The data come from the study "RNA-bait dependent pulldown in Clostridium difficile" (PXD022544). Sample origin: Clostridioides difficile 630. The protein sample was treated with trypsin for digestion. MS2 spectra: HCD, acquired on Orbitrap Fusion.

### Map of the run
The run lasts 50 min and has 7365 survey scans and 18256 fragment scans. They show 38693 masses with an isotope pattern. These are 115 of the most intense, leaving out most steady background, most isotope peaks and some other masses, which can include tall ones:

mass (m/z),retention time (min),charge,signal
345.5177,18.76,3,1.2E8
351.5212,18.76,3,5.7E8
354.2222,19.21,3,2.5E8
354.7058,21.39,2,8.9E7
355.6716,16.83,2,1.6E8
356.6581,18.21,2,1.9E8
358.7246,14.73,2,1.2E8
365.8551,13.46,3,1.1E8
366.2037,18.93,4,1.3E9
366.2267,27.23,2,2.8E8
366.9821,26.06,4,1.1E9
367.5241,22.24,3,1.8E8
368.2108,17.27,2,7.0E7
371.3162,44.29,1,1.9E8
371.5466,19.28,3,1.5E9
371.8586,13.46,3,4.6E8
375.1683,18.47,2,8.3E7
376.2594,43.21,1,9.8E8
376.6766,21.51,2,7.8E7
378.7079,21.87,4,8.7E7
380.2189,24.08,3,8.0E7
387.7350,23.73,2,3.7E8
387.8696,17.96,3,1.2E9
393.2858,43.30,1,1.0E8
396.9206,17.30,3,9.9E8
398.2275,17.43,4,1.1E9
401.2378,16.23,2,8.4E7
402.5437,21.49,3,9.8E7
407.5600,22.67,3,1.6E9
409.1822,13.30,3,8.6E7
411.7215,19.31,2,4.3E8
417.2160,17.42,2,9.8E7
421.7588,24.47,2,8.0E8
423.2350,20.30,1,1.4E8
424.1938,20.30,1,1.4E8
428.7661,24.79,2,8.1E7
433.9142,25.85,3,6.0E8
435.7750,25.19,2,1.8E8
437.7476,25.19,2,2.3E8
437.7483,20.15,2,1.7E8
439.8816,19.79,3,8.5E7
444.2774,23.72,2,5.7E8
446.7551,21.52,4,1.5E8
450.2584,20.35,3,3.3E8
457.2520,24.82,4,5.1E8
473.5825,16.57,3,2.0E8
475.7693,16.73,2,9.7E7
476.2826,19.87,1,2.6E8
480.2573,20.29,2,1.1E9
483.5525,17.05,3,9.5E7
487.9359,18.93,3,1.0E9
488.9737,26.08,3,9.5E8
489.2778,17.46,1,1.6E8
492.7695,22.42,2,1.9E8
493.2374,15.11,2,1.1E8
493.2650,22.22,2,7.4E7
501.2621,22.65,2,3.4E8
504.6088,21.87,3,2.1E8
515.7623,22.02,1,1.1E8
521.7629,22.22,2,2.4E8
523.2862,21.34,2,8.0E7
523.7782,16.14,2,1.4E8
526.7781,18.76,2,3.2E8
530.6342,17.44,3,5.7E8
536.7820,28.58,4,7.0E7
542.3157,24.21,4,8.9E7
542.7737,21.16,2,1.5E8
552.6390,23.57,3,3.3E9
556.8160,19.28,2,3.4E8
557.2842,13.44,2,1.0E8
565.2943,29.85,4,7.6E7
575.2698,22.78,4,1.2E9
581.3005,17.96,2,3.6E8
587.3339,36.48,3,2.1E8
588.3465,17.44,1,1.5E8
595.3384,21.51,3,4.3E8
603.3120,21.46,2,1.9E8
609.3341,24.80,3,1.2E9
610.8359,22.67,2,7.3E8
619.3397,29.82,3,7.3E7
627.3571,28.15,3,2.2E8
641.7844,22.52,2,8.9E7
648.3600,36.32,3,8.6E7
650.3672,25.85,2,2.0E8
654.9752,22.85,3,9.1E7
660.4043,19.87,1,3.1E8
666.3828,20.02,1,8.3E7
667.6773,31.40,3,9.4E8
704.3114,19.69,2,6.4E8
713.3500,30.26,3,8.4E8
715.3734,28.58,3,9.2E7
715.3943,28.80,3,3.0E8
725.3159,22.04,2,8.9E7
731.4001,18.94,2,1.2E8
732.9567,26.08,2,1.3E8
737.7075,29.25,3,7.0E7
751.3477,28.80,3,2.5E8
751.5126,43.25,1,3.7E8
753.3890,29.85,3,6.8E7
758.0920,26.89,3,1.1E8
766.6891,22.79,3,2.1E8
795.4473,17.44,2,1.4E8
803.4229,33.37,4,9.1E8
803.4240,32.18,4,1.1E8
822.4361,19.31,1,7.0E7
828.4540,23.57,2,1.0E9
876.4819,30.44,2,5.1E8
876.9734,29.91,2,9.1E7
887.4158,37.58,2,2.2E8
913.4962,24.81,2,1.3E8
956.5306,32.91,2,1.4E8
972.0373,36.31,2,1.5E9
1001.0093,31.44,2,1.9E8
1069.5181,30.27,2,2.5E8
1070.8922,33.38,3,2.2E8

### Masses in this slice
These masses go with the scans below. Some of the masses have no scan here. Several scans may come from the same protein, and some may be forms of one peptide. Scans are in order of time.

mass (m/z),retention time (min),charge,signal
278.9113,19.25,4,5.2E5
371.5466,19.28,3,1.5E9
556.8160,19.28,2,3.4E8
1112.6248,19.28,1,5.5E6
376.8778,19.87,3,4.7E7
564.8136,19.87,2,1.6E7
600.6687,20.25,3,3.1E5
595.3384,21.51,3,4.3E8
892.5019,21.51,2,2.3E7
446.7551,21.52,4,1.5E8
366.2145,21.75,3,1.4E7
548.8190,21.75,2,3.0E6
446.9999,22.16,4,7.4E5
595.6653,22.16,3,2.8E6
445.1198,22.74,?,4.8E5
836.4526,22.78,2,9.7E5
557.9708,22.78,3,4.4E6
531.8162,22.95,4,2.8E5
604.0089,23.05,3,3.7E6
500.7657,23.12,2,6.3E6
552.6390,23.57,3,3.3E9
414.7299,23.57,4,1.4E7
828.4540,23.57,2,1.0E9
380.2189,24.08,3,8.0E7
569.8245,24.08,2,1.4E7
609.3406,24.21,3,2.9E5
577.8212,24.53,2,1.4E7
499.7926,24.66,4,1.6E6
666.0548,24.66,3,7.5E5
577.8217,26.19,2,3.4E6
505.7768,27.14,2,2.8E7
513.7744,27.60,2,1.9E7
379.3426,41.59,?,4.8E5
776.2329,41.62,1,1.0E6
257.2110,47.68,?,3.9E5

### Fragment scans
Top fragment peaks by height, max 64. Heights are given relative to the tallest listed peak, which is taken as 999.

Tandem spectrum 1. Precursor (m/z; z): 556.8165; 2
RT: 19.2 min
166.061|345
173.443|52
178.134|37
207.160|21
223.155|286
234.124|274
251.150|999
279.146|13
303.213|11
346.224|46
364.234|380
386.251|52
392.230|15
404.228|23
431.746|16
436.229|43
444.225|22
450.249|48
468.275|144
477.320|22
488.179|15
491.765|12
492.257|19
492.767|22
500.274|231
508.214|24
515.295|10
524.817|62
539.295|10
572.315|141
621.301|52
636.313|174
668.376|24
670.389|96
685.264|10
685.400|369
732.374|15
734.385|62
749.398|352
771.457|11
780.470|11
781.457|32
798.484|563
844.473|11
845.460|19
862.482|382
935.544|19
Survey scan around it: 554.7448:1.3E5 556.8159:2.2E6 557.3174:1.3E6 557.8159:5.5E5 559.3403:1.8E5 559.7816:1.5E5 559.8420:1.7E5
Peaks accounted for:
| m/z | ion |
|---|---|
| 223.16 | a2 |
| 251.15 | b2 |
| 303.21 | y2 |
| 346.22 | b3-H2O |
| 364.23 | b3 |
| 386.25 | y3-CH4SO |
| 431.75 | y7 2+ |
| 450.25 | y3 |
| 468.28 | y8-CH4SO 2+ |
| 477.32 | b4 |
| 491.77 | y8-NH3 2+ |
| 500.27 | y8 2+ |
| 515.30 | y4-CH4SO |
| 524.82 | parent-CH4SO 2+ |
| 572.32 | y5-CH4SO |
| 636.31 | y5 |
| 685.40 | y6-CH4SO |
| 732.37 | y6-NH3 |
| 749.40 | y6 |
| 798.48 | y7-CH4SO |
| 844.47 | y7-H2O |
| 845.46 | y7-NH3 |
| 862.48 | y7 |
| 935.54 | y8-CH4SO |
ID: IHILGEM[+15.9949]RK (near certain)
Source protein: Polyribonucleotide nucleotidyltransferase (pnp, Q18BI4)

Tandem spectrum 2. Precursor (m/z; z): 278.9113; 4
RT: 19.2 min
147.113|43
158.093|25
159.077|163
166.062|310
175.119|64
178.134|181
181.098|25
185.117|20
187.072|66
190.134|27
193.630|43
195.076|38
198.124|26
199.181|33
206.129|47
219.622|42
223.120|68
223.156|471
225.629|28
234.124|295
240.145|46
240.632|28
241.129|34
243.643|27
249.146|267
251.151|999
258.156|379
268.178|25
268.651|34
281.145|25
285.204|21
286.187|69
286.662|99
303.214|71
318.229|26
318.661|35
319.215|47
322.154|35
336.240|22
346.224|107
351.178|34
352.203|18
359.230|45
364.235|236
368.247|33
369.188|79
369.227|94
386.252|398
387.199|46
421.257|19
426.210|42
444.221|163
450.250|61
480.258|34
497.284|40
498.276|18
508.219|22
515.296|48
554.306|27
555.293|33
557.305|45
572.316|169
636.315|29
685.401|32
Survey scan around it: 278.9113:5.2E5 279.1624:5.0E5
The same neutral mass as scan 1, at another charge and at about the same time. Shared peaks include that scan's b2, b3, y2, y3 and y5.
Peaks accounted for:
| m/z | ion |
|---|---|
| 147.11 | y1 |
| 193.63 | y3-CH4SO 2+ |
| 223.16 | a2 |
| 225.63 | y3 2+ |
| 251.15 | b2 |
| 281.15 | y4-H2O 2+ |
| 285.20 | y2-H2O |
| 286.19 | y2-NH3 |
| 286.66 | y5-CH4SO 2+ |
| 303.21 | y2 |
| 318.66 | y5 2+ |
| 336.24 | a3 |
| 346.22 | b3-H2O |
| 364.24 | b3 |
| 386.25 | y3-CH4SO |
| 421.26 | int(HILG) |
| 450.25 | y3 |
| 515.30 | y4-CH4SO |
| 572.32 | y5-CH4SO |
| 636.32 | y5 |
| 685.40 | y6-CH4SO |
ID: IHILGEM[+15.9949]RK (near certain)
Source protein: Polyribonucleotide nucleotidyltransferase (pnp, Q18BI4)

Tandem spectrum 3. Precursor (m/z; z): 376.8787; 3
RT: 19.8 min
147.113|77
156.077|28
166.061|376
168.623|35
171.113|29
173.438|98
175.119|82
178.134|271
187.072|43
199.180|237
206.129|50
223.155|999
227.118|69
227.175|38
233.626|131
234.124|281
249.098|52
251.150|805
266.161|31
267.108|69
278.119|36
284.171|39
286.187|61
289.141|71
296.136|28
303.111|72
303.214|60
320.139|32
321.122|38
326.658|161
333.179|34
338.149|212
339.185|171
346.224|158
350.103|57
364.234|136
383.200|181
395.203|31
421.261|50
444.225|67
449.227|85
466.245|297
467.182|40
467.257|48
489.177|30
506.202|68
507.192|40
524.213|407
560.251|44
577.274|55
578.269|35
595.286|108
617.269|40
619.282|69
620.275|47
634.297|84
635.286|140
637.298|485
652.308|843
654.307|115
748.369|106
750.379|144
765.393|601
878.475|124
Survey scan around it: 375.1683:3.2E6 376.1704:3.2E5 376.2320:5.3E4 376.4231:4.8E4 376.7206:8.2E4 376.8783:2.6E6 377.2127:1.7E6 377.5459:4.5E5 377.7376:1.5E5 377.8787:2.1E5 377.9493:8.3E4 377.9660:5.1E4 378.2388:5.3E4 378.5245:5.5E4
Compared with scan 1, this peptide measures about 16.00 Da heavier. The peaks in common include scan 1's b2, b3 and y2. Moved by the same mass: that scan's y3 to 466.25, y5 to 652.31, y6 to 765.39, y7 to 878.48.
Peaks accounted for:
| m/z | ion |
|---|---|
| 147.11 | y1 |
| 171.11 | int(LG) |
| 187.07 | int(GE) |
| 199.18 | int(IL-CO) |
| 223.16 | a2 |
| 227.18 | int(IL) |
| 233.63 | y3 2+ |
| 251.15 | b2 |
| 286.19 | y2-NH3 |
| 289.14 | y4-H2O 2+ |
| 303.21 | y2 |
| 320.14 | int(M[+31.9898]R) |
| 326.66 | y5 2+ |
| 339.19 | y8 3+ |
| 346.22 | b3-H2O |
| 350.10 | int(GEM[+31.9898]) |
| 364.23 | b3 |
| 383.20 | y6 2+ |
| 466.25 | y3 |
| 506.20 | int(GEM[+31.9898]R) |
| 577.27 | y4-H2O |
| 595.29 | y4 |
| 634.30 | y5-H2O |
| 635.29 | y5-NH3 |
| 652.31 | y5 |
| 748.37 | y6-NH3 |
| 765.39 | y6 |
| 878.48 | y7 |
ID: IHILGEM[+31.9898]RK (very likely)
Source protein: Polyribonucleotide nucleotidyltransferase (pnp, Q18BI4)

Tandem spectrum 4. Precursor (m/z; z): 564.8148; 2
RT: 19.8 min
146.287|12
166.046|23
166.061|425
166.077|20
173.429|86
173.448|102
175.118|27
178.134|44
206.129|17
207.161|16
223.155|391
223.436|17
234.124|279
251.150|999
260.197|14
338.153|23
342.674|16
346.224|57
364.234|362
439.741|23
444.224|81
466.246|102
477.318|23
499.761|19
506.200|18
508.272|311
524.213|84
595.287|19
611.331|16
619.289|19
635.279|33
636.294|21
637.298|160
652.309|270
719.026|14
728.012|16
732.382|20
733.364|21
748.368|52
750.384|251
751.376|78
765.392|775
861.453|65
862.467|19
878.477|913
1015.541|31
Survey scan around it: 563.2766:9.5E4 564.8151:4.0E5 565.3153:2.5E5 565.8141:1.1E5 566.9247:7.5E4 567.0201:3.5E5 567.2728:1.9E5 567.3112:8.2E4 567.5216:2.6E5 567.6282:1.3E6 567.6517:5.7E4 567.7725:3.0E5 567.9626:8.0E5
Same neutral mass as scan 3, in a different charge state and at about the same time. The peaks in common include that scan's b2, b3, y3, y4, y5, y6 and y7.
Peaks accounted for:
| m/z | ion |
|---|---|
| 223.16 | a2 |
| 251.15 | b2 |
| 346.22 | b3-H2O |
| 364.23 | b3 |
| 439.74 | y7 2+ |
| 466.25 | y3 |
| 477.32 | b4 |
| 499.76 | y8-NH3 2+ |
| 506.20 | int(GEM[+31.9898]R) |
| 508.27 | y8 2+ |
| 595.29 | y4 |
| 635.28 | y5-NH3 |
| 652.31 | y5 |
| 748.37 | y6-NH3 |
| 765.39 | y6 |
| 861.45 | y7-NH3 |
| 878.48 | y7 |
| 1015.54 | y8 |
ID: IHILGEM[+31.9898]RK (very likely)
Source protein: Polyribonucleotide nucleotidyltransferase (pnp, Q18BI4)

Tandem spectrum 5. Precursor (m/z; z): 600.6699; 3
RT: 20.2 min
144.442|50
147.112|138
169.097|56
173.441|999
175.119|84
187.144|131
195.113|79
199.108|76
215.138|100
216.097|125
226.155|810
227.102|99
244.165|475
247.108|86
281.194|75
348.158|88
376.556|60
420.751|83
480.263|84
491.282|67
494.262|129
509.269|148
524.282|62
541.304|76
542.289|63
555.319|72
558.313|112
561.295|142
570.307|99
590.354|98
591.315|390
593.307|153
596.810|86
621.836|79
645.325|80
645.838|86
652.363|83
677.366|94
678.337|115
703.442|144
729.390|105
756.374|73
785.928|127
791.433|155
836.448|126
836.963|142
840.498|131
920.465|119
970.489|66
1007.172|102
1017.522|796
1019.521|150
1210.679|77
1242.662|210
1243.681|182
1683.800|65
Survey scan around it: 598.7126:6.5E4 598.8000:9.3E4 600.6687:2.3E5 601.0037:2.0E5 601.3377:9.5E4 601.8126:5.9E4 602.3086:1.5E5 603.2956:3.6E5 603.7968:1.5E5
Peaks accounted for:
| m/z | ion |
|---|---|
| 147.11 | y1 |
| 226.16 | y2-H2O |
| 244.17 | y2 |
| 509.27 | y9 2+ |
| 524.28 | y14 3+ |
| 541.30 | b5-NH3 |
| 591.32 | y5 |
| 621.84 | y11 2+ |
| 652.36 | int(PKPELS) |
| 677.37 | y12-NH3 2+ |
| 678.34 | y6 |
| 729.39 | y13 2+ |
| 785.93 | y14 2+ |
| 791.43 | y7 |
| 836.45 | y15 2+ |
| 920.47 | y8 |
| 1017.52 | y9 |
| 1242.66 | y11 |
ID: KTISQPKPELSP[+15.9949]YAPK (toss-up)
Source protein: Polyribonucleotide nucleotidyltransferase (pnp, Q18BI4), if the peptide is right

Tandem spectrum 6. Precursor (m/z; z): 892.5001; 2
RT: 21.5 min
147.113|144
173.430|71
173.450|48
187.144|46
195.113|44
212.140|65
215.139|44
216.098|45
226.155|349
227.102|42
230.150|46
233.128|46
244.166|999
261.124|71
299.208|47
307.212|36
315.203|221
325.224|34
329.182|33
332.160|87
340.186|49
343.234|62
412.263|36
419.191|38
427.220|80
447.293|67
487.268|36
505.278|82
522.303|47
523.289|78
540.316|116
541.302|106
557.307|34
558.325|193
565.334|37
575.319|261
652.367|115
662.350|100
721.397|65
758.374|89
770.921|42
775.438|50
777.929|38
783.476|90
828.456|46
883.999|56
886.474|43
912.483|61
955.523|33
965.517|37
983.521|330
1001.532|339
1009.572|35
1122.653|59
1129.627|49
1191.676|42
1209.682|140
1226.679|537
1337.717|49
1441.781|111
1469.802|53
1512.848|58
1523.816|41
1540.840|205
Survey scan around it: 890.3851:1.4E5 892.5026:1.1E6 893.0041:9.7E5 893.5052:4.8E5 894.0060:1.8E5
Peaks accounted for:
| m/z | ion |
|---|---|
| 147.11 | y1 |
| 187.14 | int(TI-CO) |
| 212.14 | b2-H2O |
| 215.14 | int(TI) |
| 216.10 | int(SQ) |
| 226.16 | y2-H2O |
| 227.10 | int(PE) |
| 230.15 | b2 |
| 233.13 | int(PY-CO) |
| 244.17 | y2 |
| 261.12 | int(PY) |
| 315.20 | y3 |
| 325.22 | b3-H2O |
| 329.18 | int(ISQ) |
| 332.16 | int(PYA) |
| 340.19 | int(PEL) |
| 343.23 | b3 |
| 419.19 | int(SPYA) |
| 427.22 | int(PELS) |
| 540.32 | b5-H2O |
| 541.30 | b5-NH3 |
| 558.33 | b5 |
| 565.33 | int(PKPEL) |
| 575.32 | y5 |
| 652.37 | int(PKPELS) |
| 662.35 | y6 |
| 770.92 | b14 2+ |
| 775.44 | y7 |
| 777.93 | y14 2+ |
| 783.48 | b7 |
| 828.46 | y15 2+ |
| 886.47 | y8-H2O |
| 983.52 | y9-H2O |
| 1001.53 | y9 |
| 1009.57 | b9 |
| 1122.65 | b10 |
| 1129.63 | y10 |
| 1191.68 | b11-H2O |
| 1209.68 | b11 |
| 1226.68 | y11 |
| 1337.72 | y12-NH3 |
| 1441.78 | y13 |
| 1469.80 | b13 |
| 1512.85 | a14 |
| 1523.82 | b14-NH3 |
| 1540.84 | b14 |
ID: KTISQPKPELSPYAPK (near certain)
Source protein: Polyribonucleotide nucleotidyltransferase (pnp, Q18BI4)

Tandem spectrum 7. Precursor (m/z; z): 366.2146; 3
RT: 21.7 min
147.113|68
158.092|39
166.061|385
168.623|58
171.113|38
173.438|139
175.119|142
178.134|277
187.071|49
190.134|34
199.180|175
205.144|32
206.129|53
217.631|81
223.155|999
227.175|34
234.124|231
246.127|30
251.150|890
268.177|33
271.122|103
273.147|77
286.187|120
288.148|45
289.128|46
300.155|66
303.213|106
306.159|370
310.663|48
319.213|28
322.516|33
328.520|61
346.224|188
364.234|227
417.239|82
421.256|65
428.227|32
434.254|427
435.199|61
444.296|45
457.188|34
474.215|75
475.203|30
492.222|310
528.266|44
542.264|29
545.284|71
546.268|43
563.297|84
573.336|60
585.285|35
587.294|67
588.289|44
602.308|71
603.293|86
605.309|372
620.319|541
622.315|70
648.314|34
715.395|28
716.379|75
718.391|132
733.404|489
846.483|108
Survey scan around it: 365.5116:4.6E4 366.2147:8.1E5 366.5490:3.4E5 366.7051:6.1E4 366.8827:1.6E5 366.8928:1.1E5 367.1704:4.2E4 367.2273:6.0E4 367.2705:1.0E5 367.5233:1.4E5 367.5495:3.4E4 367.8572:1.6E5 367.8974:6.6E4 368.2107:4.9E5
Compared with scan 2, this peptide measures about 15.99 Da lighter. Recurring here: that scan's b2, b3, y1 and y2. Shifted by that mass, divided by the ion's charge: scan 2's y3 to 434.25, y3 2+ to 217.63, y5 to 620.32, y5 2+ to 310.66.
Peaks accounted for:
| m/z | ion |
|---|---|
| 147.11 | y1 |
| 171.11 | int(LG) |
| 187.07 | int(GE) |
| 199.18 | int(IL-CO) |
| 217.63 | y3 2+ |
| 223.16 | a2 |
| 227.18 | int(IL) |
| 251.15 | b2 |
| 273.15 | y4-H2O 2+ |
| 286.19 | y2-NH3 |
| 288.15 | int(MR) |
| 300.16 | int(LGE) |
| 303.21 | y2 |
| 310.66 | y5 2+ |
| 328.52 | y8 3+ |
| 346.22 | b3-H2O |
| 364.23 | b3 |
| 421.26 | int(HILG) |
| 434.25 | y3 |
| 474.22 | int(GEMR) |
| 545.28 | y4-H2O |
| 546.27 | y4-NH3 |
| 563.30 | y4 |
| 602.31 | y5-H2O |
| 603.29 | y5-NH3 |
| 620.32 | y5 |
| 715.40 | y6-H2O |
| 716.38 | y6-NH3 |
| 733.40 | y6 |
| 846.48 | y7 |
ID: IHILGEMRK (near certain)
Source protein: Polyribonucleotide nucleotidyltransferase (pnp, Q18BI4)

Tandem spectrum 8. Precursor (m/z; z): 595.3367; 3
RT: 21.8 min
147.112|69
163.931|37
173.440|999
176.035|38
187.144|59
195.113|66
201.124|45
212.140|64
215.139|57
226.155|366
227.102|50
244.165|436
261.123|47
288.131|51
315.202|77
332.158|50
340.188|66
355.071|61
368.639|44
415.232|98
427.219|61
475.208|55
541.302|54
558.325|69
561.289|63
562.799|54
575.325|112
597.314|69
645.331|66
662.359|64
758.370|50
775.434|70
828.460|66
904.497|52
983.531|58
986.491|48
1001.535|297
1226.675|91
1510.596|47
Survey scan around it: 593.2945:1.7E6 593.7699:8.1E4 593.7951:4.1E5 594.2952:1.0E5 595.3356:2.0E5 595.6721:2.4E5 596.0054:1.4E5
Same neutral mass as scan 6, at another charge and at about the same time. The peaks in common include that scan's y2, y3, y5, y6, y7, y9, y11 and y15 2+.
Peaks accounted for:
| m/z | ion |
|---|---|
| 147.11 | y1 |
| 212.14 | b2-H2O |
| 226.16 | y2-H2O |
| 244.17 | y2 |
| 315.20 | y3 |
| 332.16 | int(PYA) |
| 340.19 | int(PEL) |
| 427.22 | int(PELS) |
| 541.30 | b5-NH3 |
| 558.33 | b5 |
| 575.33 | y5 |
| 645.33 | y6-NH3 |
| 662.36 | y6 |
| 775.43 | y7 |
| 828.46 | y15 2+ |
| 983.53 | y9-H2O |
| 1001.54 | y9 |
| 1226.68 | y11 |
ID: KTISQPKPELSPYAPK (near certain)
Source protein: Polyribonucleotide nucleotidyltransferase (pnp, Q18BI4)

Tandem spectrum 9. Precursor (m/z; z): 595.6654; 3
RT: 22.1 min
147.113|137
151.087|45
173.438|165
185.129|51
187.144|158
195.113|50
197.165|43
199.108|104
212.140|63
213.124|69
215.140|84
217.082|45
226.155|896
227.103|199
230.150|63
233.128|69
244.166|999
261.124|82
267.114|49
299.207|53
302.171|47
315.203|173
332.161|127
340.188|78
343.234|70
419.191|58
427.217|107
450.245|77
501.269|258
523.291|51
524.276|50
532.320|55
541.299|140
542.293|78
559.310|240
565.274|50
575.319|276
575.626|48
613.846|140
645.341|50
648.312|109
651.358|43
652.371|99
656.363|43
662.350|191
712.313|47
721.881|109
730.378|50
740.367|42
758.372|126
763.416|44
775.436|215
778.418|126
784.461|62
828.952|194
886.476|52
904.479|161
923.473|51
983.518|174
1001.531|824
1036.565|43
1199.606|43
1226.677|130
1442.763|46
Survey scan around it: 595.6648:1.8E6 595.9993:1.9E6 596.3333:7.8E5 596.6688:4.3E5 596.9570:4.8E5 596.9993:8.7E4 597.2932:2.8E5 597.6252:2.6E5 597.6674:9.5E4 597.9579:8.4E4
Relative to scan 8, the neutral mass is about 0.99 Da heavier. The peaks in common include that scan's y1, y2, y3, y5, y6, y7, y9 and y11. Shifted by that mass, divided by the ion's charge: that scan's b5 to 559.31, y15 2+ to 828.95.
Peaks accounted for:
| m/z | ion |
|---|---|
| 147.11 | y1 |
| 187.14 | int(TI-CO) |
| 199.11 | int(Q[+0.9840]P-CO) |
| 212.14 | b2-H2O |
| 213.12 | b2-NH3 |
| 215.14 | int(TI) |
| 217.08 | int(SQ[+0.9840]) |
| 226.16 | y2-H2O |
| 227.10 | int(Q[+0.9840]P) |
| 230.15 | b2 |
| 233.13 | int(PY-CO) |
| 244.17 | y2 |
| 261.12 | int(PY) |
| 302.17 | int(TIS) |
| 315.20 | y3 |
| 332.16 | int(PYA) |
| 340.19 | int(PEL) |
| 343.23 | b3 |
| 419.19 | int(SPYA) |
| 427.22 | int(ISQ[+0.9840]P) |
| 501.27 | y9 2+ |
| 541.30 | b5-H2O |
| 559.31 | b5 |
| 575.32 | y5 |
| 613.85 | y11 2+ |
| 652.37 | int(PKPELS) |
| 656.36 | b6 |
| 662.35 | y6 |
| 721.88 | y13 2+ |
| 775.44 | y7 |
| 778.42 | y14 2+ |
| 784.46 | b7 |
| 828.95 | y15 2+ |
| 886.48 | y8-H2O |
| 904.48 | y8 |
| 983.52 | y9-H2O |
| 1001.53 | y9 |
| 1226.68 | y11 |
| 1442.76 | y13 |
ID: KTISQ[+0.9840]PKPELSPYAPK (near certain)
Source protein: Polyribonucleotide nucleotidyltransferase (pnp, Q18BI4)

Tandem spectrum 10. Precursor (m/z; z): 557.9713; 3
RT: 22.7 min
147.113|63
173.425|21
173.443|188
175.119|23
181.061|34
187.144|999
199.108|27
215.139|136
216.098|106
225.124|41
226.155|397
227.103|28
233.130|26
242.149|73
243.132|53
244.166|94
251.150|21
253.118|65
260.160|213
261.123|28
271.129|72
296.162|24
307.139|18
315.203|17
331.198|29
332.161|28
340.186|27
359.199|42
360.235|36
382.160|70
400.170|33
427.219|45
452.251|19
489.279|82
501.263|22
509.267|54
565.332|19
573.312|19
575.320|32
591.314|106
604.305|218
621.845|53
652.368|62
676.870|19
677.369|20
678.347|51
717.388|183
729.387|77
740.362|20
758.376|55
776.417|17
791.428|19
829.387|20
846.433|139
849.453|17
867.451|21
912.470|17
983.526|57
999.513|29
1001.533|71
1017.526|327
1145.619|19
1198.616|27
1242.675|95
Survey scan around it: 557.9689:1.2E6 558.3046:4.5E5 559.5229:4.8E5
Peaks accounted for:
| m/z | ion |
|---|---|
| 147.11 | y1 |
| 187.14 | a2 |
| 199.11 | int(PE-CO) |
| 215.14 | b2 |
| 216.10 | int(SQ) |
| 226.16 | int(PK) |
| 227.10 | int(PE) |
| 233.13 | int(PY-CO) |
| 242.15 | y2-H2O |
| 243.13 | y2-NH3 |
| 260.16 | y2 |
| 261.12 | int(PY) |
| 296.16 | y5 2+ |
| 331.20 | y3 |
| 332.16 | int(PYA) |
| 340.19 | int(PEL) |
| 427.22 | int(PELS) |
| 452.25 | int(PKPE) |
| 509.27 | y9 2+ |
| 565.33 | int(PKPEL) |
| 573.31 | y10 2+ |
| 591.31 | y5 |
| 621.85 | y11 2+ |
| 652.37 | int(PKPELS) |
| 676.87 | y12-H2O 2+ |
| 677.37 | y12-H2O 2+ isotope |
| 678.35 | y6 |
| 729.39 | y13 2+ |
| 791.43 | y7 |
| 999.51 | y9-H2O |
| 1017.53 | y9 |
| 1145.62 | y10 |
| 1242.68 | y11 |
ID: TISQPKPELSPYAP[+15.9949]K (likely)
Source protein: Polyribonucleotide nucleotidyltransferase (pnp, Q18BI4), if the peptide is right

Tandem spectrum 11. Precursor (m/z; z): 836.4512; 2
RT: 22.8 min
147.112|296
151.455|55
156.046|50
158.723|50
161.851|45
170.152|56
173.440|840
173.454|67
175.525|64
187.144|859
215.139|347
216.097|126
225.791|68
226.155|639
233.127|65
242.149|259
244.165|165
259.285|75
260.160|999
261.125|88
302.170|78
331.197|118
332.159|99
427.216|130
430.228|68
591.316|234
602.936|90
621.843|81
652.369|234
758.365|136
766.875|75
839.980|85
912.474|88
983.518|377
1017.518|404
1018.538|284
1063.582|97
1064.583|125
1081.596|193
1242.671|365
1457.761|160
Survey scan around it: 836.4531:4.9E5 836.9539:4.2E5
Peaks accounted for:
| m/z | ion |
|---|---|
| 147.11 | y1 |
| 187.14 | a2 |
| 215.14 | b2 |
| 216.10 | int(SQ) |
| 226.16 | int(PK) |
| 233.13 | int(PY-CO) |
| 242.15 | y2-H2O |
| 260.16 | y2 |
| 261.13 | int(PY) |
| 302.17 | b3 |
| 331.20 | y3 |
| 332.16 | int(PYA) |
| 427.22 | int(PELS) |
| 430.23 | b4 |
| 591.32 | y5 |
| 621.84 | y11 2+ |
| 652.37 | int(PKPELS) |
| 1017.52 | y9 |
| 1063.58 | b10-H2O |
| 1064.58 | b10-H2O isotope |
| 1081.60 | b10 |
| 1242.67 | y11 |
| 1457.76 | y13 |
ID: TISQPKPELSPYAP[+15.9949]K (likely)
Source protein: Polyribonucleotide nucleotidyltransferase (pnp, Q18BI4), if the peptide is right

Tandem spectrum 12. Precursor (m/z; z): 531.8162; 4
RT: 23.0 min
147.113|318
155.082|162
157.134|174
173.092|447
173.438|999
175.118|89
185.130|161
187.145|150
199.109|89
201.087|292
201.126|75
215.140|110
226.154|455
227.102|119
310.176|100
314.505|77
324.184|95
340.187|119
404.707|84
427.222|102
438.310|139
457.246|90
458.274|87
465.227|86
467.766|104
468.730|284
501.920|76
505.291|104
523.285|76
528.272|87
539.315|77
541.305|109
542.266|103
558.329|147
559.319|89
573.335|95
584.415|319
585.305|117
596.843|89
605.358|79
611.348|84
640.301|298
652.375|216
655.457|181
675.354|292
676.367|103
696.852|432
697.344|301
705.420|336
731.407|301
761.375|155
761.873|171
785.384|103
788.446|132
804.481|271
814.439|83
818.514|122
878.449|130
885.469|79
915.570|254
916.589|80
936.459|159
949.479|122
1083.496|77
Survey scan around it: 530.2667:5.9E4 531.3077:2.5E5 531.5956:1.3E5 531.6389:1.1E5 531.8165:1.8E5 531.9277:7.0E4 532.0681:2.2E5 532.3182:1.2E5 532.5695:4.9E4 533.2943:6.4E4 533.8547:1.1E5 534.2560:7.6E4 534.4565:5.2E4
Compared with scan 8, this peptide measures about 340.25 Da heavier. Shared peaks include that scan's b5 and y1. Moved by the same mass: scan 8's y2 to 584.42 (y5 here), y3 to 655.46 (y6 here), y5 to 915.57 (y8 here).
Peaks accounted for:
| m/z | ion |
|---|---|
| 147.11 | y1 |
| 505.29 | b9 2+ |
| 541.31 | b5-NH3 |
| 558.33 | b5 |
| 584.42 | y5 |
| 596.84 | b11-NH3 2+ |
| 655.46 | y6 |
| 818.51 | y7 |
| 915.57 | y8 |
ID: KTISQPKPELSPYAPKIVK (very likely)
Source protein: Polyribonucleotide nucleotidyltransferase (pnp, Q18BI4)
Probable co-eluting peptide: IAM[+15.9949]GTLEVGR (2+), giving y1 175.12, b2 185.13, y5 573.34, y7 731.41, y8 878.45, y9 949.48

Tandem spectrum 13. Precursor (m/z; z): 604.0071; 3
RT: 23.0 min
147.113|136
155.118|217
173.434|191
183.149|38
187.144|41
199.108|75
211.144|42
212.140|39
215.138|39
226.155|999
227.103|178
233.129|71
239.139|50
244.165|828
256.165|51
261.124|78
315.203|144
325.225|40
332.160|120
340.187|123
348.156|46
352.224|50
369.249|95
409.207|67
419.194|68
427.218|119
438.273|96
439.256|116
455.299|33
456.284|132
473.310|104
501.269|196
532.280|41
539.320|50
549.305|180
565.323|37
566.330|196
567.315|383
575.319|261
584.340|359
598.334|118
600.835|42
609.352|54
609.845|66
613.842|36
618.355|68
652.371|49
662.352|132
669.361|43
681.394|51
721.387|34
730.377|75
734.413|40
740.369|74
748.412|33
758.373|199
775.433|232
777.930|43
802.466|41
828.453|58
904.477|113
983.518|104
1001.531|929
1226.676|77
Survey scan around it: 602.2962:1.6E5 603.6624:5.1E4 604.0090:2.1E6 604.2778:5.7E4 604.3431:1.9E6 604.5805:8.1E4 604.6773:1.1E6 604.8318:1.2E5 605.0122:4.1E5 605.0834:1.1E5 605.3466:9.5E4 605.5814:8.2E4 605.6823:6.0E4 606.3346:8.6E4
Compared with scan 8, this peptide measures about 26.01 Da heavier. Shared peaks include scan 8's y2, y3, y5, y6, y7, y9, y11 and y15 2+. Shifted by that mass: that scan's b5 to 584.34.
Peaks accounted for:
| m/z | ion |
|---|---|
| 147.11 | y1 |
| 155.12 | b1 |
| 187.14 | int(TI-CO) |
| 199.11 | int(PE-CO) |
| 215.14 | int(TI) |
| 226.16 | y2-H2O |
| 227.10 | int(PE) |
| 233.13 | int(PY-CO) |
| 239.14 | b2-NH3 |
| 244.17 | y2 |
| 256.17 | b2 |
| 261.12 | int(PY) |
| 315.20 | y3 |
| 332.16 | int(PYA) |
| 340.19 | int(PEL) |
| 348.16 | int(SPY) |
| 352.22 | b3-NH3 |
| 369.25 | b3 |
| 419.19 | int(SPYA) |
| 427.22 | int(PELS) |
| 438.27 | b4-H2O |
| 439.26 | b4-NH3 |
| 456.28 | b4 |
| 501.27 | y9 2+ |
| 566.33 | b5-H2O |
| 567.32 | b5-NH3 |
| 575.32 | y5 |
| 584.34 | b5 |
| 598.33 | parent-NH3 3+ |
| 609.35 | b11-H2O 2+ |
| 609.85 | b11-NH3 2+ |
| 613.84 | y11 2+ |
| 618.36 | b11 2+ |
| 662.35 | y6 |
| 669.36 | y12-NH3 2+ |
| 681.39 | b6 |
| 721.39 | y13 2+ |
| 748.41 | b13 2+ |
| 775.43 | y7 |
| 777.93 | y14 2+ |
| 828.45 | y15 2+ |
| 904.48 | y8 |
| 983.52 | y9-H2O |
| 1001.53 | y9 |
| 1226.68 | y11 |
ID: [+26.0157]-KTISQPKPELSPYAPK (very likely)
Source protein: Polyribonucleotide nucleotidyltransferase (pnp, Q18BI4)

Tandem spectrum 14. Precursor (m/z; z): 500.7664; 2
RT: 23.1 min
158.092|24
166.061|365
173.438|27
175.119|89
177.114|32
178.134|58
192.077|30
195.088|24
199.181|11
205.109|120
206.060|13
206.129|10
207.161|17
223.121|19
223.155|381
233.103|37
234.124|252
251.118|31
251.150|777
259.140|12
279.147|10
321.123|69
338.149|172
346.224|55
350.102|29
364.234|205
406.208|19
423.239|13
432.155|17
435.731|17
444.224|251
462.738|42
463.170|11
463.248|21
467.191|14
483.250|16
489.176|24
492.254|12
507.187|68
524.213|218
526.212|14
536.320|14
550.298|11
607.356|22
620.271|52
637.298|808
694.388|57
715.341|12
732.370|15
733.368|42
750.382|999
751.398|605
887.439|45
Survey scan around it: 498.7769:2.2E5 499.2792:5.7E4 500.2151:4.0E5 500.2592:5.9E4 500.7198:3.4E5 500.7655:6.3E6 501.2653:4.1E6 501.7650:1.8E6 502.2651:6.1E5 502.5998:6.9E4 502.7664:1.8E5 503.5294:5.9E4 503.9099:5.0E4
Against scan 3, this peptide measures about 128.10 Da lighter. Shared peaks include scan 3's b2 and b3. Shifted by that mass: scan 3's y2 to 175.12 (y1 here), y3 to 338.15 (y2 here), y4 to 467.19 (y3 here), y5 to 524.21 (y4 here), y6 to 637.30 (y5 here).
Peaks accounted for:
| m/z | ion |
|---|---|
| 158.09 | y1-NH3 |
| 175.12 | y1 |
| 223.16 | a2 |
| 251.15 | b2 |
| 321.12 | y2-NH3 |
| 338.15 | y2 |
| 346.22 | b3-H2O |
| 350.10 | int(GEM[+31.9898]) |
| 364.23 | b3 |
| 444.22 | y7 2+ |
| 467.19 | y3 |
| 492.25 | parent-NH3 2+ |
| 507.19 | y4-NH3 |
| 524.21 | y4 |
| 620.27 | y5-NH3 |
| 637.30 | y5 |
| 732.37 | y6-H2O |
| 750.38 | y6 |
| 887.44 | y7 |
ID: IHILGEM[+31.9898]R (very likely)
Source protein: Polyribonucleotide nucleotidyltransferase (pnp, Q18BI4)

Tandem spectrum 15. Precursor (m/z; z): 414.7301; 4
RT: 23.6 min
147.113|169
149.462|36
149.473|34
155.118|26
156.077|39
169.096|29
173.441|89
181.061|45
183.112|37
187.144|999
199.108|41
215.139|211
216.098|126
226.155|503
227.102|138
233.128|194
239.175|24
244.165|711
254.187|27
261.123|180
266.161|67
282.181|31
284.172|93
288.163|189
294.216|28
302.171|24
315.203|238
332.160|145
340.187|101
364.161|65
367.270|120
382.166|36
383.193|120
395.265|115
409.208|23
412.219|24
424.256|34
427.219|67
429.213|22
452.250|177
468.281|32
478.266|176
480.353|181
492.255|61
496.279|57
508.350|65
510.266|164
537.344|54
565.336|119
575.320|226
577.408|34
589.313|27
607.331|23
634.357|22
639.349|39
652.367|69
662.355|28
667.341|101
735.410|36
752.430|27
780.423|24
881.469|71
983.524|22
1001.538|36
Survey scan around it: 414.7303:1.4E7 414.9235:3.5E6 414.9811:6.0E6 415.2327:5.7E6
Compared with scan 6, the neutral mass is about 128.09 Da lighter. Shared peaks include that scan's y1, y2, y3, y5, y6 and y9. Shifted by that mass: scan 6's b3 to 215.14 (b2 here), b9 to 881.47 (b8 here).
Peaks accounted for:
| m/z | ion |
|---|---|
| 147.11 | y1 |
| 169.10 | int(AP) |
| 187.14 | a2 |
| 199.11 | int(PE-CO) |
| 215.14 | b2 |
| 216.10 | int(SQ) |
| 226.16 | y2-H2O |
| 227.10 | int(PE) |
| 233.13 | int(PY-CO) |
| 244.17 | y2 |
| 261.12 | int(PY) |
| 288.16 | y5 2+ |
| 302.17 | b3 |
| 315.20 | y3 |
| 332.16 | int(PYA) |
| 340.19 | int(PEL) |
| 412.22 | b4-H2O |
| 427.22 | int(PELS) |
| 429.21 | int(PYAP) |
| 452.25 | y12 3+ |
| 468.28 | int(KPEL) |
| 478.27 | y4 |
| 565.34 | int(PKPEL) |
| 575.32 | y5 |
| 652.37 | int(PKPELS) |
| 662.36 | y6 |
| 735.41 | b7-NH3 |
| 752.43 | b7 |
| 881.47 | b8 |
| 983.52 | y9-H2O |
| 1001.54 | y9 |
ID: TISQPKPELSPYAPK (near certain)
Source protein: Polyribonucleotide nucleotidyltransferase (pnp, Q18BI4)

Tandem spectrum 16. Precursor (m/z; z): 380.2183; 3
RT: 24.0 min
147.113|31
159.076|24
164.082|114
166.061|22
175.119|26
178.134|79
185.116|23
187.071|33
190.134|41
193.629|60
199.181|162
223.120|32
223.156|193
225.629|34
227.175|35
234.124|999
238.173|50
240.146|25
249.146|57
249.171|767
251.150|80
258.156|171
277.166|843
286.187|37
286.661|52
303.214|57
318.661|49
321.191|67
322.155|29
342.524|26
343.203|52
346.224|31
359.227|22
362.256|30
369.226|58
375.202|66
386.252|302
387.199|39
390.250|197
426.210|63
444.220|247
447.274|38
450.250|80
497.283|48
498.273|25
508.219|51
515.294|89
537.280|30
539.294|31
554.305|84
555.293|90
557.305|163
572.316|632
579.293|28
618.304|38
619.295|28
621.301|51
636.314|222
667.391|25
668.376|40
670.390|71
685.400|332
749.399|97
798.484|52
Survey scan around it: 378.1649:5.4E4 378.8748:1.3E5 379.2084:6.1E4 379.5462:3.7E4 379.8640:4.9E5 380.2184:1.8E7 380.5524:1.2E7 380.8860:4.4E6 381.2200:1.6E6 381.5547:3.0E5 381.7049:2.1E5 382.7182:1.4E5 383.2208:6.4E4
Compared with scan 1, this peptide measures about 26.01 Da heavier. Shared peaks include that scan's y2, y3, y5 and y6. Moved by the same mass: scan 1's b2 to 277.17, b3 to 390.25.
Peaks accounted for:
| m/z | ion |
|---|---|
| 147.11 | y1 |
| 193.63 | y3-CH4SO 2+ |
| 225.63 | y3 2+ |
| 249.17 | a2 |
| 277.17 | b2 |
| 286.19 | y2-NH3 |
| 286.66 | y5-CH4SO 2+ |
| 303.21 | y2 |
| 318.66 | y5 2+ |
| 343.20 | y6-CH4SO 2+ |
| 362.26 | a3 |
| 375.20 | y6 2+ |
| 386.25 | y3-CH4SO |
| 390.25 | b3 |
| 450.25 | y3 |
| 515.29 | y4-CH4SO |
| 572.32 | y5-CH4SO |
| 579.29 | y4 |
| 618.30 | y5-H2O |
| 636.31 | y5 |
| 685.40 | y6-CH4SO |
| 749.40 | y6 |
| 798.48 | y7-CH4SO |
ID: [+26.0157]-IHILGEM[+15.9949]RK (very likely)
Source protein: Polyribonucleotide nucleotidyltransferase (pnp, Q18BI4)

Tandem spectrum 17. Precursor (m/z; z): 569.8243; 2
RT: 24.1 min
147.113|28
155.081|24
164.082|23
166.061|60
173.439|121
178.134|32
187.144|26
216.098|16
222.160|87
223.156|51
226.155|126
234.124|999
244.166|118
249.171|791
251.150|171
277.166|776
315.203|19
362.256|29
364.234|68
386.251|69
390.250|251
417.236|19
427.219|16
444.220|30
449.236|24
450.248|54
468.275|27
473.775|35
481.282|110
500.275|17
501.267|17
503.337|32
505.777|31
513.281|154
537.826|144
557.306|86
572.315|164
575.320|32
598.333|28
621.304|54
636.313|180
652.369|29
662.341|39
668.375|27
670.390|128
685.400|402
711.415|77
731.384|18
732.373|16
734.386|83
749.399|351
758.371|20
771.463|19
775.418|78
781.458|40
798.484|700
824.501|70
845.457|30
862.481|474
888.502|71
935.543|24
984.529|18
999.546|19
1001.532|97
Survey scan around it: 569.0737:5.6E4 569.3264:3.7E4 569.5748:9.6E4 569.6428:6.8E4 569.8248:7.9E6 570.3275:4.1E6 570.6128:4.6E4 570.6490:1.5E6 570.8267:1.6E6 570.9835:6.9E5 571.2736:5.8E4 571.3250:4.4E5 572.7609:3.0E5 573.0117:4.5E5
The same neutral mass as scan 16, in a different charge state and at about the same time. Recurring here: that scan's b2, b3, y1, y3, y5 and y6.
Peaks accounted for:
| m/z | ion |
|---|---|
| 147.11 | y1 |
| 249.17 | a2 |
| 277.17 | b2 |
| 362.26 | a3 |
| 364.23 | int(HIL) |
| 386.25 | y3-CH4SO |
| 390.25 | b3 |
| 450.25 | y3 |
| 468.28 | y8-CH4SO 2+ |
| 500.28 | y8 2+ |
| 503.34 | b4 |
| 537.83 | parent-CH4SO 2+ |
| 572.32 | y5-CH4SO |
| 636.31 | y5 |
| 685.40 | y6-CH4SO |
| 731.38 | y6-H2O |
| 732.37 | y6-NH3 |
| 749.40 | y6 |
| 798.48 | y7-CH4SO |
| 845.46 | y7-NH3 |
| 862.48 | y7 |
| 935.54 | y8-CH4SO |
| 999.55 | y8 |
ID: [+26.0157]-IHILGEM[+15.9949]RK (very likely)
Source protein: Polyribonucleotide nucleotidyltransferase (pnp, Q18BI4)

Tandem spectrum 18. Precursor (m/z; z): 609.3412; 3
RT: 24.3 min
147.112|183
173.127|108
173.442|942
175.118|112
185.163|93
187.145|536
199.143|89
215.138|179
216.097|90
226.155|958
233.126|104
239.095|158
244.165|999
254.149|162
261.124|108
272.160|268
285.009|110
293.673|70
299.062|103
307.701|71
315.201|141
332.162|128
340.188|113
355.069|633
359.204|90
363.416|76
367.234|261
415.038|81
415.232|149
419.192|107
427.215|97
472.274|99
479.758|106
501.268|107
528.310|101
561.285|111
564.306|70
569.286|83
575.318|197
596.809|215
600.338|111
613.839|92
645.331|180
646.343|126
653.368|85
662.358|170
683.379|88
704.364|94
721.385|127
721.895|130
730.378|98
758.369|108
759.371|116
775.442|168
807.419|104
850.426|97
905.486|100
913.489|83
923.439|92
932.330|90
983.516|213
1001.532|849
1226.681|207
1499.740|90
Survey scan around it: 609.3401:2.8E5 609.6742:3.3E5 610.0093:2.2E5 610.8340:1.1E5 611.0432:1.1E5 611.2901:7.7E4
Against scan 8, this peptide measures about 42.01 Da heavier. Recurring here: scan 8's y1, y2, y3, y5, y6, y7, y9 and y11. Moved by the same mass: that scan's b5 to 600.34.
Peaks accounted for:
| m/z | ion |
|---|---|
| 147.11 | y1 |
| 226.16 | y2-H2O |
| 244.17 | y2 |
| 254.15 | b2-H2O |
| 272.16 | b2 |
| 315.20 | y3 |
| 332.16 | int(PYA) |
| 340.19 | b6-H2O 2+ |
| 367.23 | b3-H2O |
| 419.19 | int(SPYA) |
| 472.27 | b4 |
| 501.27 | y9 2+ |
| 575.32 | y5 |
| 600.34 | b5 |
| 613.84 | y11 2+ |
| 645.33 | y6-NH3 |
| 662.36 | y6 |
| 721.39 | y13 2+ |
| 775.44 | y7 |
| 983.52 | y9-H2O |
| 1001.53 | y9 |
| 1226.68 | y11 |
ID: [+42.0106]-KTISQPKPELSPYAPK (likely) / K[+42.0106]TISQPKPELSPYAPK (long shot)
Source protein: Polyribonucleotide nucleotidyltransferase (pnp, Q18BI4)

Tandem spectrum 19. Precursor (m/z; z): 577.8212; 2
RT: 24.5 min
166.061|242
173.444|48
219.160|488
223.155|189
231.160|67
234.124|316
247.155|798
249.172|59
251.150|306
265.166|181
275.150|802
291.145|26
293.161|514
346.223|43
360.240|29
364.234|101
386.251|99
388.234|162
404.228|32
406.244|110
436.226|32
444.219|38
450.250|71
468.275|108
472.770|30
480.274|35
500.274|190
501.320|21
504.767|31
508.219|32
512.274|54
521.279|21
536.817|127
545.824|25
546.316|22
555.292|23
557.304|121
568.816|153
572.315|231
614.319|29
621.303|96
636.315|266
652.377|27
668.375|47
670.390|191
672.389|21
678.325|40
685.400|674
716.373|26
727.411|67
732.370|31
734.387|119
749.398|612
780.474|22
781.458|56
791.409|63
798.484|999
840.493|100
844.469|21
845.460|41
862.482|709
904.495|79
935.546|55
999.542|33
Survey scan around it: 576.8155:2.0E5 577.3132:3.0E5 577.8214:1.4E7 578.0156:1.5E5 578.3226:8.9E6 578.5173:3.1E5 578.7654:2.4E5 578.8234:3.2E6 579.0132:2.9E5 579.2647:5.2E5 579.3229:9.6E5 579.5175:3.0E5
Relative to scan 1, this peptide measures about 42.01 Da heavier. Shared peaks include that scan's y3, y5, y6, y7 and y8 2+. Shifted by that mass: that scan's b2 to 293.16, b3 to 406.24.
Peaks accounted for:
| m/z | ion |
|---|---|
| 265.17 | a2 |
| 275.15 | b2-H2O |
| 293.16 | b2 |
| 364.23 | int(HIL) |
| 386.25 | y3-CH4SO |
| 388.23 | b3-H2O |
| 406.24 | b3 |
| 450.25 | y3 |
| 468.28 | y8-CH4SO 2+ |
| 500.27 | y8 2+ |
| 501.32 | b4-H2O |
| 504.77 | b8 2+ |
| 545.82 | parent-CH4SO 2+ |
| 568.82 | parent-H2O 2+ |
| 572.32 | y5-CH4SO |
| 636.32 | y5 |
| 685.40 | y6-CH4SO |
| 732.37 | y6-NH3 |
| 749.40 | y6 |
| 798.48 | y7-CH4SO |
| 844.47 | y7-H2O |
| 845.46 | y7-NH3 |
| 862.48 | y7 |
| 935.55 | y8-CH4SO |
| 999.54 | y8 |
ID: [+42.0106]-IHILGEM[+15.9949]RK (toss-up)
Source protein: Polyribonucleotide nucleotidyltransferase (pnp, Q18BI4), if the peptide is right

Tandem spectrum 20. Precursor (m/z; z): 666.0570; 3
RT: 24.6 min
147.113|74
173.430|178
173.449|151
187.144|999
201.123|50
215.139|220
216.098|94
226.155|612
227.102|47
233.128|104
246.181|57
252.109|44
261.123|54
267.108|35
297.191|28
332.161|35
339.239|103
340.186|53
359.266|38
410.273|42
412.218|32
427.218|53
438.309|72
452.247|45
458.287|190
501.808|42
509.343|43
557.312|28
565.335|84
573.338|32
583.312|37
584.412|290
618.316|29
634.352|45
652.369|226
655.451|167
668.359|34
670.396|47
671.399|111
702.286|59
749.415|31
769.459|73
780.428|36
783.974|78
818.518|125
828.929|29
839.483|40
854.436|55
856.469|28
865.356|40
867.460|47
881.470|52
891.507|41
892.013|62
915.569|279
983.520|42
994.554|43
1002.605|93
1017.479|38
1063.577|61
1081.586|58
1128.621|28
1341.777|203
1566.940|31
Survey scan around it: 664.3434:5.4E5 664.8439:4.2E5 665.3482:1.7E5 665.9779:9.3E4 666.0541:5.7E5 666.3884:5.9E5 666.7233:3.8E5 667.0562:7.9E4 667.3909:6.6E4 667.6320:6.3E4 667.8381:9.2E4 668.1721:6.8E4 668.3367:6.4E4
Compared with scan 12, the neutral mass is about 128.09 Da lighter. The peaks in common include that scan's y1, y5, y6, y7 and y8.
Peaks accounted for:
| m/z | ion |
|---|---|
| 147.11 | y1 |
| 187.14 | a2 |
| 201.12 | int(IS) |
| 215.14 | b2 |
| 216.10 | int(SQ) |
| 226.16 | int(PK) |
| 227.10 | int(PE) |
| 233.13 | int(PY-CO) |
| 246.18 | y2 |
| 261.12 | int(PY) |
| 297.19 | int(APK) |
| 332.16 | int(PYA) |
| 339.24 | int(PKI) |
| 340.19 | int(PEL) |
| 359.27 | y3 |
| 412.22 | b4-H2O |
| 427.22 | int(PELS) |
| 438.31 | int(PKIV) |
| 452.25 | int(PKPE) |
| 458.29 | y8 2+ |
| 501.81 | y9 2+ |
| 557.31 | int(PYAPK) |
| 565.34 | int(PKPEL) |
| 584.41 | y5 |
| 652.37 | int(PKPELS) |
| 655.45 | y6 |
| 670.40 | int(PYAPKI) |
| 671.40 | y12 2+ |
| 783.97 | y14 2+ |
| 818.52 | y7 |
| 839.48 | y15-NH3 2+ |
| 881.47 | b8 |
| 891.51 | y16 2+ |
| 892.01 | y16 2+ isotope |
| 915.57 | y8 |
| 994.55 | b9 |
| 1002.61 | y9 |
| 1063.58 | b10-H2O |
| 1081.59 | b10 |
| 1341.78 | y12 |
| 1566.94 | y14 |
ID: TISQPKPELSPYAPKIVK (near certain)
Source protein: Polyribonucleotide nucleotidyltransferase (pnp, Q18BI4)

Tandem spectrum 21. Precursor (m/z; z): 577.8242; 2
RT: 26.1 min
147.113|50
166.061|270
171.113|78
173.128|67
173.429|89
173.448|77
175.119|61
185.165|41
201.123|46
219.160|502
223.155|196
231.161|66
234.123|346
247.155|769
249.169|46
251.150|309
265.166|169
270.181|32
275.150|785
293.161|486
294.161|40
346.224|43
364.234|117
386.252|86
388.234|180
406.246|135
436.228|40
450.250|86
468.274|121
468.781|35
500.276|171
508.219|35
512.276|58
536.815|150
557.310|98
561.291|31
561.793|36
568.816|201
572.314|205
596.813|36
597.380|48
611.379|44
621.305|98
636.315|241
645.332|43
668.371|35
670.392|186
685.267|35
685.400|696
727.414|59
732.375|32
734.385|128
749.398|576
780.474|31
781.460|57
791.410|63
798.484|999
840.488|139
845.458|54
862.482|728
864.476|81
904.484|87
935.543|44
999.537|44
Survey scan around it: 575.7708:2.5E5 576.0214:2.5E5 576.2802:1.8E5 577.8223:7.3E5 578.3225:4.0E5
Relative to scan 1, this peptide measures about 42.02 Da heavier. Recurring here: scan 1's y3, y5, y6, y7 and y8 2+. Shifted by that mass: that scan's b2 to 293.16, b3 to 406.25.
Peaks accounted for:
| m/z | ion |
|---|---|
| 147.11 | y1 |
| 265.17 | a2 |
| 275.15 | b2-H2O |
| 293.16 | b2 |
| 364.23 | int(HIL) |
| 386.25 | y3-CH4SO |
| 388.23 | b3-H2O |
| 406.25 | b3 |
| 450.25 | y3 |
| 468.27 | y8-CH4SO 2+ |
| 500.28 | y8 2+ |
| 568.82 | parent-H2O 2+ |
| 572.31 | y5-CH4SO |
| 636.32 | y5 |
| 685.40 | y6-CH4SO |
| 732.38 | y6-NH3 |
| 749.40 | y6 |
| 798.48 | y7-CH4SO |
| 845.46 | y7-NH3 |
| 862.48 | y7 |
| 935.54 | y8-CH4SO |
| 999.54 | y8 |
ID: [+42.0106]-IHILGEM[+15.9949]RK (likely)
Source protein: Polyribonucleotide nucleotidyltransferase (pnp, Q18BI4), if the peptide is right

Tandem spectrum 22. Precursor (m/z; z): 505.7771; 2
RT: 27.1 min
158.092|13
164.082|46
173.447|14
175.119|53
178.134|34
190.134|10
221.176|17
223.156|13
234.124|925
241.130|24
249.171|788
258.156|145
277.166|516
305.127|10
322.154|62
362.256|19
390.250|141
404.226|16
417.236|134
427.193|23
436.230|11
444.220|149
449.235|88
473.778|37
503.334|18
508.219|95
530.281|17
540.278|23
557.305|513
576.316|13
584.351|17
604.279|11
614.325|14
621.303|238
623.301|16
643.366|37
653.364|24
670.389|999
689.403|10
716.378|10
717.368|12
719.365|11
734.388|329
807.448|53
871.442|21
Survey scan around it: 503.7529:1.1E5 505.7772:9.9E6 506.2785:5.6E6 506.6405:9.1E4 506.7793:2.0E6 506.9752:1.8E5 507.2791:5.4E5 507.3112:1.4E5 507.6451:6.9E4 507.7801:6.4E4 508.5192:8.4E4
Compared with scan 16, the neutral mass is about 128.09 Da lighter. Shared peaks include that scan's b2 and b3. Moved by the same mass: scan 16's y2 to 175.12 (y1 here), y3 to 322.15 (y2 here), y5 to 508.22 (y4 here), y6 to 621.30 (y5 here).
Peaks accounted for:
| m/z | ion |
|---|---|
| 158.09 | y1-NH3 |
| 175.12 | y1 |
| 249.17 | a2 |
| 258.16 | y2-CH4SO |
| 277.17 | b2 |
| 305.13 | y2-NH3 |
| 322.15 | y2 |
| 362.26 | a3 |
| 390.25 | b3 |
| 404.23 | y7-CH4SO 2+ |
| 436.23 | y7 2+ |
| 444.22 | y4-CH4SO |
| 473.78 | parent-CH4SO 2+ |
| 503.33 | b4 |
| 508.22 | y4 |
| 557.31 | y5-CH4SO |
| 604.28 | y5-NH3 |
| 621.30 | y5 |
| 670.39 | y6-CH4SO |
| 689.40 | b6 |
| 716.38 | y6-H2O |
| 717.37 | y6-NH3 |
| 734.39 | y6 |
| 807.45 | y7-CH4SO |
| 871.44 | y7 |
ID: [+26.0157]-IHILGEM[+15.9949]R (very likely)
Source protein: Polyribonucleotide nucleotidyltransferase (pnp, Q18BI4)

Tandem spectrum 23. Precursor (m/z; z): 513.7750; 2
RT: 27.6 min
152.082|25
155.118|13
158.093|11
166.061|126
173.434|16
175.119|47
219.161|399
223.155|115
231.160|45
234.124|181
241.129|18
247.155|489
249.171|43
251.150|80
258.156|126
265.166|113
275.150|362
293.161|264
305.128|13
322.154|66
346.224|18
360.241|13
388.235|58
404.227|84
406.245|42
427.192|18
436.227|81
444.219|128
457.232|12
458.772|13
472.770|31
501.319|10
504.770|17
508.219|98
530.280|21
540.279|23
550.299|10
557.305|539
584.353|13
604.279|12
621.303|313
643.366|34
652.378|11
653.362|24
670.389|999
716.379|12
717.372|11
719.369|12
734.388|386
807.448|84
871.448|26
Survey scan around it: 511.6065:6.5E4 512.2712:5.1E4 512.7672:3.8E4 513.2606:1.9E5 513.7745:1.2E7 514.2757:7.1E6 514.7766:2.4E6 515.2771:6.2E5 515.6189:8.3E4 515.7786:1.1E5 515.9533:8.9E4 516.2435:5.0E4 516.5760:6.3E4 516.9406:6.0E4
Against scan 22, the neutral mass is about 16.00 Da heavier. Shared peaks include scan 22's y1, y2, y4, y5, y6, y7 and y7 2+. Moved by the same mass: that scan's b2 to 293.16, b3 to 406.25.
Peaks accounted for:
| m/z | ion |
|---|---|
| 158.09 | y1-NH3 |
| 175.12 | y1 |
| 258.16 | y2-CH4SO |
| 265.17 | a2 |
| 275.15 | b2-H2O |
| 293.16 | b2 |
| 305.13 | y2-NH3 |
| 322.15 | y2 |
| 388.24 | b3-H2O |
| 404.23 | y7-CH4SO 2+ |
| 406.25 | b3 |
| 436.23 | y7 2+ |
| 444.22 | y4-CH4SO |
| 501.32 | b4-H2O |
| 504.77 | parent-H2O 2+ |
| 508.22 | y4 |
| 557.31 | y5-CH4SO |
| 604.28 | y5-NH3 |
| 621.30 | y5 |
| 670.39 | y6-CH4SO |
| 716.38 | y6-H2O |
| 734.39 | y6 |
| 807.45 | y7-CH4SO |
| 871.45 | y7 |
ID: [+42.0106]-IHILGEM[+15.9949]R (likely)
Source protein: Polyribonucleotide nucleotidyltransferase (pnp, Q18BI4), if the peptide is right

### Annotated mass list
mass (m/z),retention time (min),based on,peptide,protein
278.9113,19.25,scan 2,IHILGEM[+15.9949]RK,pnp
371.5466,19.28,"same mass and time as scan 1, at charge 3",IHILGEM[+15.9949]RK,pnp
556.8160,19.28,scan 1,IHILGEM[+15.9949]RK,pnp
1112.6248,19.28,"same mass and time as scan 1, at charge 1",IHILGEM[+15.9949]RK,pnp
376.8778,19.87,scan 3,IHILGEM[+31.9898]RK,pnp
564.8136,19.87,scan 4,IHILGEM[+31.9898]RK,pnp
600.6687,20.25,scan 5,KTISQPKPELSP[+15.9949]YAPK (uncertain),"pnp, if the peptide is right"
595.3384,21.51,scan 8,KTISQPKPELSPYAPK,pnp
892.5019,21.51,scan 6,KTISQPKPELSPYAPK,pnp
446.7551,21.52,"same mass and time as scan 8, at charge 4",KTISQPKPELSPYAPK,pnp
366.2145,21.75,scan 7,IHILGEMRK,pnp
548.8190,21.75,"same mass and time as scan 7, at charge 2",IHILGEMRK,pnp
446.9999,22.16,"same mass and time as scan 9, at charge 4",KTISQ[+0.9840]PKPELSPYAPK,pnp
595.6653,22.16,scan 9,KTISQ[+0.9840]PKPELSPYAPK,pnp
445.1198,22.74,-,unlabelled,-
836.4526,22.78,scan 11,TISQPKPELSPYAP[+15.9949]K (uncertain),"pnp, if the peptide is right"
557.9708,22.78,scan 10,TISQPKPELSPYAP[+15.9949]K (uncertain),"pnp, if the peptide is right"
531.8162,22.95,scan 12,KTISQPKPELSPYAPKIVK,pnp
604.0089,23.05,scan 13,[+26.0157]-KTISQPKPELSPYAPK,pnp
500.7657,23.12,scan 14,IHILGEM[+31.9898]R,pnp
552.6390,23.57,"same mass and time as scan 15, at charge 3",TISQPKPELSPYAPK,pnp
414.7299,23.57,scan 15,TISQPKPELSPYAPK,pnp
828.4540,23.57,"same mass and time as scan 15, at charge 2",TISQPKPELSPYAPK,pnp
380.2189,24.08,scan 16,[+26.0157]-IHILGEM[+15.9949]RK,pnp
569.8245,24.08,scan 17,[+26.0157]-IHILGEM[+15.9949]RK,pnp
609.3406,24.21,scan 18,[+42.0106]-KTISQPKPELSPYAPK (site uncertain),pnp
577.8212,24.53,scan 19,[+42.0106]-IHILGEM[+15.9949]RK (uncertain),"pnp, if the peptide is right"
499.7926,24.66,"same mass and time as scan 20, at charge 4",TISQPKPELSPYAPKIVK,pnp
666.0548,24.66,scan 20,TISQPKPELSPYAPKIVK,pnp
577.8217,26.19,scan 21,[+42.0106]-IHILGEM[+15.9949]RK (uncertain),"pnp, if the peptide is right"
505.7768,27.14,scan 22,[+26.0157]-IHILGEM[+15.9949]R,pnp
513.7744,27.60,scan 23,[+42.0106]-IHILGEM[+15.9949]R (uncertain),"pnp, if the peptide is right"
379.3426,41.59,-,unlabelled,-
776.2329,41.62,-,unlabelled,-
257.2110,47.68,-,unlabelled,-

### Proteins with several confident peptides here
- Scans 1, 2, 3, 4, 6, 7, 8, 9, 12, 13, 14, 15, 16, 17, 18, 20 and 22: 6 peptides of Polyribonucleotide nucleotidyltransferase (pnp, Q18BI4). These scans cover residues 533-559 of its 703 residues. Scans 5, 10, 11, 19, 21 and 23 may belong here too.